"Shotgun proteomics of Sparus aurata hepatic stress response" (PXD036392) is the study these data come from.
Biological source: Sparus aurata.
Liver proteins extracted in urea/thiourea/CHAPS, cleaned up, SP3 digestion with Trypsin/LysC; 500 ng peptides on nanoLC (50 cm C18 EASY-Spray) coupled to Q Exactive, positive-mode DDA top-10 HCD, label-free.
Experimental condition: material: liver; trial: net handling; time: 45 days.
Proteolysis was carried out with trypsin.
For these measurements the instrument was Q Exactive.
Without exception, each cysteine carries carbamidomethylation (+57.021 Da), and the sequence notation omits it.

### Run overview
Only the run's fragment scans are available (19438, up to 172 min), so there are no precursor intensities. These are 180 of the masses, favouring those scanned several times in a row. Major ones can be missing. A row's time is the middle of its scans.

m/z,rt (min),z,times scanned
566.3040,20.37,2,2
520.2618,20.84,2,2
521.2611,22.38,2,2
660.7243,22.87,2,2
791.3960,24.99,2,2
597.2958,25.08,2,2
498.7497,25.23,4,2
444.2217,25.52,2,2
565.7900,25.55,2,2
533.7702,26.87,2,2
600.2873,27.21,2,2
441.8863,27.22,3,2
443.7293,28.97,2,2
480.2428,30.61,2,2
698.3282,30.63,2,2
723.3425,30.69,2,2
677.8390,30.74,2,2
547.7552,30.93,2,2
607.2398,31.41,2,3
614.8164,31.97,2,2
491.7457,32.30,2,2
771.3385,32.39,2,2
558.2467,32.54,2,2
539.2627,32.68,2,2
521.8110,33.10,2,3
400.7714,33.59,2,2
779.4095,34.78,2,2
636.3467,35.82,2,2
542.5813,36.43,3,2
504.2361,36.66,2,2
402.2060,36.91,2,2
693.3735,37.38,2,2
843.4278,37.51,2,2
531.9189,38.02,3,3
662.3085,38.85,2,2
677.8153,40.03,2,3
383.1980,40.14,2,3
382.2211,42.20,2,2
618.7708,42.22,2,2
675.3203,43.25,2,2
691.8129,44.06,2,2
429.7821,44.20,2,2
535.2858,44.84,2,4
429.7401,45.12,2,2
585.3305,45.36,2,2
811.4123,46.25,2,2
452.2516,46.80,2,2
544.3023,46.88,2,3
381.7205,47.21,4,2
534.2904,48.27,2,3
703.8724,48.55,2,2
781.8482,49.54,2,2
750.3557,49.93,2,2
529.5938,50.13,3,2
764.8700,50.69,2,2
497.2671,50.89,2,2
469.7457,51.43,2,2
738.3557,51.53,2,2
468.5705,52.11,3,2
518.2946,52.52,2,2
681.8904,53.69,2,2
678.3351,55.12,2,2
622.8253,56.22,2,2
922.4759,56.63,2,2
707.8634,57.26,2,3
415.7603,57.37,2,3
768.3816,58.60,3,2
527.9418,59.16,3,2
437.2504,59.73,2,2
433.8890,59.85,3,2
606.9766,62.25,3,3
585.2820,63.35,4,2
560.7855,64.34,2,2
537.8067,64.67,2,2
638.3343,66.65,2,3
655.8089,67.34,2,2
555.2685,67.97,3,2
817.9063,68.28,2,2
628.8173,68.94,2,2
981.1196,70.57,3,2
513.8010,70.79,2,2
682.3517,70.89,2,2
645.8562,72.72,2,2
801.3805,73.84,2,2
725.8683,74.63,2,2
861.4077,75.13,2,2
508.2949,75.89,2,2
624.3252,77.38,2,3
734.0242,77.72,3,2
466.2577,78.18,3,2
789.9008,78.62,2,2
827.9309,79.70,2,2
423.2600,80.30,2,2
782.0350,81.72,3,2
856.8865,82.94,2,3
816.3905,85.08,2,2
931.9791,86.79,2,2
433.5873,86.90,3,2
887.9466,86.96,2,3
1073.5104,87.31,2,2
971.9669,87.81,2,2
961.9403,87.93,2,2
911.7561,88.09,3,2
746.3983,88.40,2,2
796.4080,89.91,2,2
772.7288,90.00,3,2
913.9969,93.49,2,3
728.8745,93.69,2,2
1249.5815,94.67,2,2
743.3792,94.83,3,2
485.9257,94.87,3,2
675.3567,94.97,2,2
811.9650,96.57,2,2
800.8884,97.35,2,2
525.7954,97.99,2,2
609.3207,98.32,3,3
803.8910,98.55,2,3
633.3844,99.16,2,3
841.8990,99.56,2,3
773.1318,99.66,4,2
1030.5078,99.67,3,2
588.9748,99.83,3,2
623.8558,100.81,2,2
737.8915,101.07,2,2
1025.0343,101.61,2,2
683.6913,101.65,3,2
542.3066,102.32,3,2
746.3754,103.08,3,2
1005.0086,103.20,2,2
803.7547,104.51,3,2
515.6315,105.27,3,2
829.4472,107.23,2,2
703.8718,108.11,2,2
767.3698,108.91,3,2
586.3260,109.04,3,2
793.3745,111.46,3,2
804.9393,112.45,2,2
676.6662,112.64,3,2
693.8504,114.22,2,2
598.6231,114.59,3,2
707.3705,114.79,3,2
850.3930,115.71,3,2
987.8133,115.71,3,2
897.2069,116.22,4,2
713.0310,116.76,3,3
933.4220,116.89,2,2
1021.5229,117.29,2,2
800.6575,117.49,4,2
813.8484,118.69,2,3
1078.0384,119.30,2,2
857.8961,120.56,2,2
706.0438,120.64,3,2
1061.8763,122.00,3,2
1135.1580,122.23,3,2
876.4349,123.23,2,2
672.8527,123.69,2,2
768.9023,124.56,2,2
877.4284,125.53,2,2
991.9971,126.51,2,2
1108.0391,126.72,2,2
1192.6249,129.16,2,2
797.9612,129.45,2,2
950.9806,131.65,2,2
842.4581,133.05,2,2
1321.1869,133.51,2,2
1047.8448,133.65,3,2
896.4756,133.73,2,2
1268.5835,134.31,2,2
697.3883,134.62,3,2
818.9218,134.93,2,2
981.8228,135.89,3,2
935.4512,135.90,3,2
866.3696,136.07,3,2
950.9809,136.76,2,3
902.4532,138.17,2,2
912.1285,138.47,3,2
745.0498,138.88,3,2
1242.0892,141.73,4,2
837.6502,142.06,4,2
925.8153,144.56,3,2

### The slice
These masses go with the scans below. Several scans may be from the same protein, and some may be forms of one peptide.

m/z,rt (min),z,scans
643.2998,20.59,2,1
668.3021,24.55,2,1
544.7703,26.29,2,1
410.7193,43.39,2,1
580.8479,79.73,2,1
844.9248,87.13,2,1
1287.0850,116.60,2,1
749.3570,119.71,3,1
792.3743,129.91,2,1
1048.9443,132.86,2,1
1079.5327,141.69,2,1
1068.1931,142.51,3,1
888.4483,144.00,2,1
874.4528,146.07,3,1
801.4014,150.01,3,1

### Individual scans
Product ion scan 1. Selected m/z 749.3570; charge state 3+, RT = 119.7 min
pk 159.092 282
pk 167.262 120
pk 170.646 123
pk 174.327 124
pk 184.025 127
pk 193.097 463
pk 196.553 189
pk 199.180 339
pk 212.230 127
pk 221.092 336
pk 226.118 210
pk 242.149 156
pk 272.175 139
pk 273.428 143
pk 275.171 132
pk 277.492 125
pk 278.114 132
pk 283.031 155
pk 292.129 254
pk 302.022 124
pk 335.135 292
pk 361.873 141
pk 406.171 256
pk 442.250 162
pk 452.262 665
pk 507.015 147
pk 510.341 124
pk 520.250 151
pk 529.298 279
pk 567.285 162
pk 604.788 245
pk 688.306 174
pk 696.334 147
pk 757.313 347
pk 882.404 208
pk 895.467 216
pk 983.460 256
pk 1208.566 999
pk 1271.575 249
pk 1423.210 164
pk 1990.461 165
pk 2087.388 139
Call: GYIWNYGAIPQTWEDPAHK
Confidence in the match: strong
Close rivals: none
Source protein: inorganic diphosphatase (PPA1, A0A671XX14)
Fragment annotation: y10 = 1208.566 | y4 = 452.262 | a2 = 193.097 | int. PQTWED = 757.313 | b2 = 221.092 | int. NYG = 335.135 | immonium W = 159.092 | int. NYGA = 406.171 | y8 = 983.460 | int. YGA = 292.129 | y10(2+) = 604.788 | int. PQ = 226.118 | y7 = 882.404 | y5 = 567.285 | int. GAI = 242.149 | b4 = 520.250 | y6 = 696.334 | int. NY = 278.114

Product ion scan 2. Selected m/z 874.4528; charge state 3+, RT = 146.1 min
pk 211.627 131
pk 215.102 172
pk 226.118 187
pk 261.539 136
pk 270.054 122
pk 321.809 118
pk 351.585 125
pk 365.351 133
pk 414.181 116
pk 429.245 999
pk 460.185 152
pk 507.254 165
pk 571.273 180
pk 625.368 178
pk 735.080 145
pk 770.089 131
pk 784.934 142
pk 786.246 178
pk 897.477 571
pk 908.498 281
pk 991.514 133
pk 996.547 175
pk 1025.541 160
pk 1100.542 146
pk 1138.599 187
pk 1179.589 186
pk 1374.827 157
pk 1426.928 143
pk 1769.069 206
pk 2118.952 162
Call: VDMNLTDLLGELQRDPWPVPQGK
Confidence in the match: strong
Close rivals: none
Source protein: Protein transport protein SEC23 (SEC23B, A0A671TXD4)
Fragment annotation: y4 = 429.245 | y8 = 908.498 | y20(2+) = 1138.599 | y6 = 625.368 | b2 = 215.102 | b4 = 460.185

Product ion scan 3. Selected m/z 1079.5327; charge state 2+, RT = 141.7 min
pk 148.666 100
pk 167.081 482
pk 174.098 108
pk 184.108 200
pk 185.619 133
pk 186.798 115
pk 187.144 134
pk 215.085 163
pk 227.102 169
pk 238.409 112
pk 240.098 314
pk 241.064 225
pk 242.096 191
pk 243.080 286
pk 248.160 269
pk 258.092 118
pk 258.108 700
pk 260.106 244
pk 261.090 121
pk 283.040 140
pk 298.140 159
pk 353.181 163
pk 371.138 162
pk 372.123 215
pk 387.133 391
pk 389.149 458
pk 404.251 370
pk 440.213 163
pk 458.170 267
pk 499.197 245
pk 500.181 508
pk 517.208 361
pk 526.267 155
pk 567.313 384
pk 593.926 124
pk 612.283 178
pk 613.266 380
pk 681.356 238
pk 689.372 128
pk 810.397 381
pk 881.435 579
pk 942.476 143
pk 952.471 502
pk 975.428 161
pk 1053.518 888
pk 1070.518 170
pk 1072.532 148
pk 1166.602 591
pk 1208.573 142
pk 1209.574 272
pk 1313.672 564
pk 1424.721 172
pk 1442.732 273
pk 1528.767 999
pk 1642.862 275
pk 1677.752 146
Call: QMEQISQFLTAAENYGVTK
Confidence in the match: very strong
Close rivals: none
Source protein: Transgelin (TAGLN, A0A671TGS5)
Fragment annotation: y14 = 1528.767 | y10 = 1053.518 | int. EQ = 258.108 | y11 = 1166.602 | y8 = 881.435 | y12 = 1313.672 | b4-NH3 = 500.181 | y9 = 952.471 | b3 = 389.149 | y5 = 567.313 | y7 = 810.397 | b5-NH3 = 613.266 | y4 = 404.251 | b4 = 517.208 | int. EQ-H2O = 240.098 | b2-NH3 = 243.080 | y2 = 248.160 | b4-H2O = 499.197 | b2 = 260.106 | y6 = 681.356 | b3-NH3 = 372.123 | b2-H2O = 242.096 | b5-H2O = 612.283 | p-H2O(2+) = 1070.518 | b3-H2O = 371.138 | b8-NH3 = 975.428 | int. ME = 261.090

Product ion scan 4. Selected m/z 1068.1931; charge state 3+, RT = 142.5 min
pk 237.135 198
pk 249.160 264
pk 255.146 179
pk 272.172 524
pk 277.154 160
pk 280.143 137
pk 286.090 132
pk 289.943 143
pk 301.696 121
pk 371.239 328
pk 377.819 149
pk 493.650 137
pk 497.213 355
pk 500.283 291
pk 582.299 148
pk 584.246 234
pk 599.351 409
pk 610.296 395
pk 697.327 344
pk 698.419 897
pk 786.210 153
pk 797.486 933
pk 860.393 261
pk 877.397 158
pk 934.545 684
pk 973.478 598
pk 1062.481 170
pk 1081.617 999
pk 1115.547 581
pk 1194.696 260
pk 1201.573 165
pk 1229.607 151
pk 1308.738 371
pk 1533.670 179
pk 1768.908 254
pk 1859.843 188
Call: YISPFHDIPMYADESQNIFHVVVEVPR
Confidence in the match: very strong
Close rivals: none
Source protein: inorganic diphosphatase (PPA1, A0A671XX14)
Fragment annotation: y9 = 1081.617 | y7 = 797.486 | y6 = 698.419 | y8 = 934.545 | b8 = 973.478 | y19(2+) = 1115.547 | y2 = 272.172 | y5 = 599.351 | int. PFHDI = 610.296 | y11 = 1308.738 | int. PFHD = 497.213 | y3 = 371.239 | y4 = 500.283 | a2 = 249.160 | b7 = 860.393 | y10 = 1194.696 | int. HV = 237.135 | y2-NH3 = 255.146 | b10 = 1201.573 | b2 = 277.154 | y21(2+) = 1229.607

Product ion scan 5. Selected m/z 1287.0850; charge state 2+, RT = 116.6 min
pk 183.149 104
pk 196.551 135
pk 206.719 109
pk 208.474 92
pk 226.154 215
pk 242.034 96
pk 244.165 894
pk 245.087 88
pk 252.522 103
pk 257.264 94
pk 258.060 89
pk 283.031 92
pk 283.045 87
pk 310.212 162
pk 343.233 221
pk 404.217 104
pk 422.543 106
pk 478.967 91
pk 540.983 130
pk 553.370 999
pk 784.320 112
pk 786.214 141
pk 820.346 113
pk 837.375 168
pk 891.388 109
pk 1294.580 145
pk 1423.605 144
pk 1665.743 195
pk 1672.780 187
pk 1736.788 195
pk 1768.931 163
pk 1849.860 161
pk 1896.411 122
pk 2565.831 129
Call: GGSGSTYNLALEEDCM(ox)FGDPIVPK
Confidence in the match: strong
Close rivals: none
Source protein: Cathepsin Z (CTSZ, A0A671YI65)
Fragment annotation: y5 = 553.370 | y2 = 244.165 | y3 = 343.233 | y2-H2O = 226.154 | y14 = 1665.743 | y15 = 1736.788 | y15-CH4SO = 1672.780 | b9 = 837.375 | int. PIV = 310.212 | y16 = 1849.860 | y11 = 1294.580 | y12 = 1423.605 | b9-NH3 = 820.346 | b10-NH3 = 891.388

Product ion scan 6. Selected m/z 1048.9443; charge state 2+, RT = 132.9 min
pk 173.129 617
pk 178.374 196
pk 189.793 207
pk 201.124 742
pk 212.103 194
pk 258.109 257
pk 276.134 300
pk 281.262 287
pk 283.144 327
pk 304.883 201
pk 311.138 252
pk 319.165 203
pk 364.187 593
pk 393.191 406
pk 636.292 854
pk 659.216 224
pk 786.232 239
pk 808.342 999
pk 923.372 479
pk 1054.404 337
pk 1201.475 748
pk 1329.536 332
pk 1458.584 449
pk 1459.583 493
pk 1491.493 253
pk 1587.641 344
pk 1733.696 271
Call: TVYFQEQFMDGDGWMSR
Confidence in the match: very strong
Close rivals: none
Source protein: Calreticulin (LOC115592024, A0A671Y4D4)
Fragment annotation: y7 = 808.342 | y5 = 636.292 | y10 = 1201.475 | b2 = 201.124 | a2 = 173.129 | b3 = 364.187 | y12 iso1 = 1459.583 | y8 = 923.372 | y12 = 1458.584 | y3 = 393.191 | y9 = 1054.404 | y11 = 1329.536 | int. YF-CO = 283.144 | int. FQ = 276.134 | y14 = 1733.696 | int. QE = 258.109 | int. YF = 311.138

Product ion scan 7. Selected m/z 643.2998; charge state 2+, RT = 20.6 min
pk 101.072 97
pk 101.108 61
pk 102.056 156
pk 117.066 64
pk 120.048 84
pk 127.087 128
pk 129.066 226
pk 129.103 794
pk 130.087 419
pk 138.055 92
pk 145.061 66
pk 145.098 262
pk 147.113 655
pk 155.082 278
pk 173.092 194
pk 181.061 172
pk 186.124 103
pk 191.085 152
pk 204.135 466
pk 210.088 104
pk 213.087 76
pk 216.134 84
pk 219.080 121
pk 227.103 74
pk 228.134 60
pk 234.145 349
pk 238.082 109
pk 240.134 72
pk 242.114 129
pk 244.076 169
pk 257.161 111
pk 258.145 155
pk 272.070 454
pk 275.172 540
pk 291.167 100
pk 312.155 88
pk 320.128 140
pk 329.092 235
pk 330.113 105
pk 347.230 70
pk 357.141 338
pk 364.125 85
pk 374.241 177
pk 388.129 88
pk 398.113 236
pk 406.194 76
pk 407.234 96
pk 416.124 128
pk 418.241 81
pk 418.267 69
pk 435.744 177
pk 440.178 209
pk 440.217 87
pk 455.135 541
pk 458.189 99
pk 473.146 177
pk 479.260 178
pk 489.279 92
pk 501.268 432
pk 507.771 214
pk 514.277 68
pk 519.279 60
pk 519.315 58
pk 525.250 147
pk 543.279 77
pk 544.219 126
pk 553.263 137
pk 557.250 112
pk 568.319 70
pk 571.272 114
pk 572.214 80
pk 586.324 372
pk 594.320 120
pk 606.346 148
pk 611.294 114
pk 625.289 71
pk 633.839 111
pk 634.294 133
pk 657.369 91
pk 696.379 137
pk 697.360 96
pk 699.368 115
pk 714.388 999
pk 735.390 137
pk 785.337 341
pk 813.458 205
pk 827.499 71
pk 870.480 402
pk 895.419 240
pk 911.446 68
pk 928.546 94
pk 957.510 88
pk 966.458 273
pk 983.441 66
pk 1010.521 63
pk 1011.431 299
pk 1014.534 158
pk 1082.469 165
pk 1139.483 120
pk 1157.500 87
Call: (pyro)-QCGSGVGRPEAGK
Confidence in the match: very strong
Close rivals: none
Source protein: Transgelin (TAGLN, A0A671TGS5)
Fragment annotation: y7 = 714.388 | y1-H2O = 129.103 | y1 = 147.113 | b5-H2O = 455.135 | y3 = 275.172 | y2 = 204.135 | b2 = 272.070 | y5 = 501.268 | y1-NH3 = 130.087 | y9 = 870.480 | b8 = 785.337 | b10 = 1011.431 | b4-H2O = 398.113 | b3 = 329.092 | int. AG = 129.066 | y11(2+) = 507.771 | y8 = 813.458 | y10(2+) = 479.260 | y9(2+) = 435.744 | b5 = 473.146 | a2 = 244.076 | b11 = 1082.469 | y11 = 1014.534 | immonium E = 102.056 | y3-NH3 = 258.145 | y7-H2O = 696.379 | p-H2O(2+) = 634.294 | b4 = 416.124 | a6 = 544.219 | b12 = 1139.483 | y3-H2O = 257.161 | y2-H2O = 186.124 | immonium Q = 101.072 | y7-NH3 = 697.360 | y8(2+) = 407.234 | y6 = 657.369 | y10 = 957.510 | a4 = 388.129 | b6 = 572.214 | int. PE = 227.103 | a10 = 983.441 | int. GS = 145.061 | int. GS-CO = 117.066 | immonium K = 101.108

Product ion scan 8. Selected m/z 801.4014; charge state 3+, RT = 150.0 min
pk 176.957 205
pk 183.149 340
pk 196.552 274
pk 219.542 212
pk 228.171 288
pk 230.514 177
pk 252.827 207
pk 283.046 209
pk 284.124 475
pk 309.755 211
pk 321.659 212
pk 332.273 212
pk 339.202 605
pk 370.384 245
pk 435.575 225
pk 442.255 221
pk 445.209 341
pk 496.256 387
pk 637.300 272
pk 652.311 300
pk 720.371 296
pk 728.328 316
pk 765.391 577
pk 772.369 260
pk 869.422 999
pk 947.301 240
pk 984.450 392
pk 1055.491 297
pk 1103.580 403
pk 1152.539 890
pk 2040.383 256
Call: LAGYFNVPLQFPADPFEAMFK
Confidence in the match: strong
Close rivals: none
Source protein: Glutathione S-transferase kappa (gstk1, A0A671WAQ9)
Fragment annotation: y7 = 869.422 | y10 = 1152.539 | int. PLQ = 339.202 | b7 = 765.391 | int. PAD = 284.124 | b10 = 1103.580 | y8 = 984.450 | y4 = 496.256 | int. PFEA = 445.209 | y9 = 1055.491 | y6 = 772.369

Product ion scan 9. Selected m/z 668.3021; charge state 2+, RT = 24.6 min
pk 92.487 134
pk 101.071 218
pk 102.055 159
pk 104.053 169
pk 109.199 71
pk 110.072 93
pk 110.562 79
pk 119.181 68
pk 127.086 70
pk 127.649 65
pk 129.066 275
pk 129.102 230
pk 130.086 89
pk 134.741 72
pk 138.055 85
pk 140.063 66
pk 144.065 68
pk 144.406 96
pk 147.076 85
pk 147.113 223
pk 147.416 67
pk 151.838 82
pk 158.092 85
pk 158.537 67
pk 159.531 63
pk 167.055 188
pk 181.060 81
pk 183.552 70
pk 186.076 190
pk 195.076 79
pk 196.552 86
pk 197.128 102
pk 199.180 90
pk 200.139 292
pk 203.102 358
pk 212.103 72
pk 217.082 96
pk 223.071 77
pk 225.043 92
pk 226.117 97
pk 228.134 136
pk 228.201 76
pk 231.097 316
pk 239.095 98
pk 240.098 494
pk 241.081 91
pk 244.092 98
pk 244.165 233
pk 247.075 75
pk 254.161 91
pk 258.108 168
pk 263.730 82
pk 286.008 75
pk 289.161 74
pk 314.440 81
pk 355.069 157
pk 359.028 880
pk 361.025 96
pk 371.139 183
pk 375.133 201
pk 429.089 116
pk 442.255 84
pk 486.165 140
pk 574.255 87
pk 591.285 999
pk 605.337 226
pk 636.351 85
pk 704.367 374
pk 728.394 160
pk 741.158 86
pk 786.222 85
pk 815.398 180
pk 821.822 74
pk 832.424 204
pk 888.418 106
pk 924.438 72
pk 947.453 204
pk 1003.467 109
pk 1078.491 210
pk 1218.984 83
Call: EQMDQISQSNR
Confidence in the match: very strong
Close rivals: none
Source protein: Exocyst complex component 1 (EXOC1, A0A671TT04)
Fragment annotation: y5 = 591.285 | b2-H2O = 240.098 | y6 = 704.367 | immonium Q = 101.071 | y9 = 1078.491 | y7 = 832.424 | y8 = 947.453 | int. QMD = 375.133 | b3-H2O = 371.139 | y7-NH3 = 815.398 | immonium M = 104.053 | b2 = 258.108 | a1 = 102.055 | b4-H2O = 486.165 | b2-NH3 = 241.081 | y5-NH3 = 574.255 | y1-NH3 = 158.092 | y2 = 289.161

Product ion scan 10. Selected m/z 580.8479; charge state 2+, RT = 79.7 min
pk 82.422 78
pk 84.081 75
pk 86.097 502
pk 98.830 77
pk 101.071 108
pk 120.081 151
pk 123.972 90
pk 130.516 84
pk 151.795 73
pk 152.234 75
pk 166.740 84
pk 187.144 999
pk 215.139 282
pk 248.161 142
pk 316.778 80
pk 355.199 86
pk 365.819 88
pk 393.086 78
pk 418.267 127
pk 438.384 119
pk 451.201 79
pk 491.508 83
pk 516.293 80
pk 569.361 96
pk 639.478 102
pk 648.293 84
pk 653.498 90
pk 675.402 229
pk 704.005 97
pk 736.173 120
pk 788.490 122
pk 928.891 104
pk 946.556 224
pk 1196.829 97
Call: TLSALGSLAVTK
Confidence in the match: strong
Close rivals: none
Source protein: Transgelin (TAGLN, A0A671TGS5)
Fragment annotation: a2 = 187.144 | immonium L/I = 86.097 | b2 = 215.139 | y7 = 675.402 | y10 = 946.556 | y2 = 248.161 | y4 = 418.267 | y8 = 788.490 | b4-H2O = 355.199 | immonium K-NH3 = 84.081

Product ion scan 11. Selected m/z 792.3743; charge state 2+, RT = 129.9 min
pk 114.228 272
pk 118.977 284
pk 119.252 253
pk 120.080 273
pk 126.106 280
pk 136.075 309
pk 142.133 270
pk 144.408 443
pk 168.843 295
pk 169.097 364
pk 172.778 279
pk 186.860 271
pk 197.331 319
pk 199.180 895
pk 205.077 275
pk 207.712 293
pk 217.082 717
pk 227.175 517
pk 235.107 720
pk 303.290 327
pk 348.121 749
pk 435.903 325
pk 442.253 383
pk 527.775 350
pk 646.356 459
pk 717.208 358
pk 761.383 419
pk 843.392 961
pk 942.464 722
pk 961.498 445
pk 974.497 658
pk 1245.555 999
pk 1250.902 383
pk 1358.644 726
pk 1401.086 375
Call: TDMFQTVDLWEAK
Confidence in the match: strong
Close rivals: none
Source protein: Transgelin (TAGLN, A0A671TGS5)
Fragment annotation: b3 = 348.121 | b2 = 217.082 | y5 = 646.356 | y8 = 961.498 | y6 = 761.383 | immonium F = 120.080

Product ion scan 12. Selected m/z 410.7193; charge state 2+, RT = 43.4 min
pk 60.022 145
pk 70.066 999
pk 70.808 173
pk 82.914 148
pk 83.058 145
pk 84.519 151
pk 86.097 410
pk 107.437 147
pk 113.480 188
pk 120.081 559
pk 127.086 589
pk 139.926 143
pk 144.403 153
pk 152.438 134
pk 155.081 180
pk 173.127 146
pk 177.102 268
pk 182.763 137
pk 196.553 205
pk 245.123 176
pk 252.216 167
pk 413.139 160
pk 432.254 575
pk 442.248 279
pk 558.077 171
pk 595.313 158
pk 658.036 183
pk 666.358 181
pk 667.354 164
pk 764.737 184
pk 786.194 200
Call: GPSFGLSR
Confidence in the match: strong
Close rivals: none
Source protein: Transgelin (TAGLN, A0A671TGS5)
Fragment annotation: immonium P = 70.066 | a2 = 127.086 | y4 = 432.254 | immonium F = 120.081 | immonium L/I = 86.097 | y6 = 666.358 | b2 = 155.081 | y2-NH3 = 245.123

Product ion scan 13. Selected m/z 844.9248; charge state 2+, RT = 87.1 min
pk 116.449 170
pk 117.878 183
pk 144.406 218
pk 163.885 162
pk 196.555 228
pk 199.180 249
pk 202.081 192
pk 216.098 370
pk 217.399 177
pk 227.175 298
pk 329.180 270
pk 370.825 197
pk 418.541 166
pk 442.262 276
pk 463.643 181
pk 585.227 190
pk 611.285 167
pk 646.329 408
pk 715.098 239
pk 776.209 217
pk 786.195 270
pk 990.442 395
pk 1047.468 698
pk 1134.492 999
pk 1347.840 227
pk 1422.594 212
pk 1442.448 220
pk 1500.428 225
Call: LLSQLSGPSCPTSWR
Confidence in the match: strong
Close rivals: none
Source protein: Transferrin receptor 2 (TFR2, A0A671TXJ3)
Fragment annotation: y10 = 1134.492 | y9 = 1047.468 | y5 = 646.329 | y8 = 990.442 | int. SQ = 216.098 | b2 = 227.175 | b4 = 442.262 | int. LSQ = 329.180 | a2 = 199.180

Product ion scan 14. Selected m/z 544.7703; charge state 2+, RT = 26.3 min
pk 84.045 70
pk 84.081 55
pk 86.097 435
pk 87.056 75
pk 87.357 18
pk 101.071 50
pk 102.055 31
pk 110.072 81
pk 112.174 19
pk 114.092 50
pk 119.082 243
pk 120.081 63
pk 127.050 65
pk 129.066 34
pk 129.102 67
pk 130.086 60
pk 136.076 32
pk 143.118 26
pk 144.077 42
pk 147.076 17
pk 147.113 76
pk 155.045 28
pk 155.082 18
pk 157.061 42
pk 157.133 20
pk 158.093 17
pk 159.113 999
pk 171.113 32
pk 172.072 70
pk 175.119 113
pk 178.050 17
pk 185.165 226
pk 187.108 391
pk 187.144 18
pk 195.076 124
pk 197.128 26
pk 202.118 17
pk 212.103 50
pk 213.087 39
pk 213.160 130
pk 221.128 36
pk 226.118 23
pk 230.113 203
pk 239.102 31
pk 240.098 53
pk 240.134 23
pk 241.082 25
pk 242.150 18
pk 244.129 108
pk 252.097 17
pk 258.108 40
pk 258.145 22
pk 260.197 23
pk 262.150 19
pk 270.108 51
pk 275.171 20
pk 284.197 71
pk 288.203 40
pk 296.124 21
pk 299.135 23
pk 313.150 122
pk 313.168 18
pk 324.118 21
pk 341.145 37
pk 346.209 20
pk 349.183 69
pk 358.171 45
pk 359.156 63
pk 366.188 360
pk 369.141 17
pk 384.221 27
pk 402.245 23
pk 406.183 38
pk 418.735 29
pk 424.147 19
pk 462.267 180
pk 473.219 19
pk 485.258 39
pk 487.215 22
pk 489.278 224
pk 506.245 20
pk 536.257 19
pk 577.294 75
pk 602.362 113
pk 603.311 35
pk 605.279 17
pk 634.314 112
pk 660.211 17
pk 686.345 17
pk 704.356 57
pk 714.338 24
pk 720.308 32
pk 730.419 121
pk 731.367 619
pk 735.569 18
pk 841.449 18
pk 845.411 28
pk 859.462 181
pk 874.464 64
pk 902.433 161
Call: SVGNPGDLSSR
Confidence in the match: very strong
Close rivals: none
Source protein: Acetyl-CoA acyltransferase 1 (ACAA1, A0A671VMM4)
Fragment annotation: a2 = 159.113 | y7 = 731.367 | immonium L/I = 86.097 | b2 = 187.108 | y7(2+) = 366.188 | y4 = 462.267 | y9 = 902.433 | y1 = 175.119 | y6 = 634.314 | b3 = 244.129 | immonium N = 87.056 | y5 = 577.294 | int. GN = 172.072 | y3 = 349.183 | int. PGD = 270.108 | int. NP = 212.103 | b4 = 358.171 | int. GN-CO = 144.077 | b4-NH3 = 341.145 | y8 = 845.411 | y7-NH3 = 714.338 | b3-H2O = 226.118 | p-NH3(2+) = 536.257 | y2 = 262.150 | int. PG = 155.082 | y1-NH3 = 158.093

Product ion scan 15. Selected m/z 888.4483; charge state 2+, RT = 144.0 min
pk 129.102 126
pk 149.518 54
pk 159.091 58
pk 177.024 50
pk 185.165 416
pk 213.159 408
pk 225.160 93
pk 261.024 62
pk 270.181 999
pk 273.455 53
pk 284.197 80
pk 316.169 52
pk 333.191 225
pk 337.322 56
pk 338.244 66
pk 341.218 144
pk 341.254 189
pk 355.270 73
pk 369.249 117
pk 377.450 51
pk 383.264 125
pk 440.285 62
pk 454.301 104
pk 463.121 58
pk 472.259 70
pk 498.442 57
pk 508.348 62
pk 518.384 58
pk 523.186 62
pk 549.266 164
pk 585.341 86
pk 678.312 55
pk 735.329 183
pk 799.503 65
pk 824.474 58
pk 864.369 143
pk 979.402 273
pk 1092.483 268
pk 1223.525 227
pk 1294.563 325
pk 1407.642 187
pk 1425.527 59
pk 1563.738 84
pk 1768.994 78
Call: VLGVLAMIDEGETDWK
Confidence in the match: very strong
Close rivals: none
Source protein: inorganic diphosphatase (PPA1, A0A671XX14)
Fragment annotation: b3 = 270.181 | a2 = 185.165 | b2 = 213.159 | y11 = 1294.563 | y8 = 979.402 | y9 = 1092.483 | y10 = 1223.525 | y2 = 333.191 | a4 = 341.254 | y12 = 1407.642 | y6 = 735.329 | y4 = 549.266 | int. GVLA = 341.218 | y7 = 864.369 | y1-H2O = 129.102 | int. LGVL = 383.264 | b4 = 369.249 | y14 = 1563.738 | int. VLA = 284.197 | immonium W = 159.091 | y5 = 678.312 | y2-NH3 = 316.169

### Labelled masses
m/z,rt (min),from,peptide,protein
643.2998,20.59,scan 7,(pyro)-QCGSGVGRPEAGK,TAGLN
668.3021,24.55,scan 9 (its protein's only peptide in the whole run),EQMDQISQSNR,EXOC1 (rests on one peptide)
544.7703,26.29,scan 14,SVGNPGDLSSR,ACAA1
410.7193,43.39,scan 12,GPSFGLSR,TAGLN
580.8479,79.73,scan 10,TLSALGSLAVTK,TAGLN
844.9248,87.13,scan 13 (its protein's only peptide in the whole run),LLSQLSGPSCPTSWR,TFR2 (rests on one peptide)
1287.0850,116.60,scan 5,GGSGSTYNLALEEDCM(ox)FGDPIVPK,CTSZ
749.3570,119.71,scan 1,GYIWNYGAIPQTWEDPAHK,PPA1
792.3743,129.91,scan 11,TDMFQTVDLWEAK,TAGLN
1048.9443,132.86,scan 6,TVYFQEQFMDGDGWMSR,Calreticulin (A0A671Y4D4)
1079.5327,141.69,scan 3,QMEQISQFLTAAENYGVTK,TAGLN
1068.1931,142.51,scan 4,YISPFHDIPMYADESQNIFHVVVEVPR,PPA1
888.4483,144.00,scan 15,VLGVLAMIDEGETDWK,PPA1
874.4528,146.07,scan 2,VDMNLTDLLGELQRDPWPVPQGK,SEC23B
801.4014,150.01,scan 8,LAGYFNVPLQFPADPFEAMFK,gstk1

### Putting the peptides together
- Scans 1, 4 and 15: 3 peptides of inorganic diphosphatase (PPA1, A0A671XX14). These scans cover residues 27-53, 90-108 and 141-156 of its 291 residues.
- Scans 3, 7, 10, 11 and 12: 5 peptides of Transgelin (TAGLN, A0A671TGS5). These scans cover residues 12-19, 44-56, 95-126 and 134-145 of its 204 residues.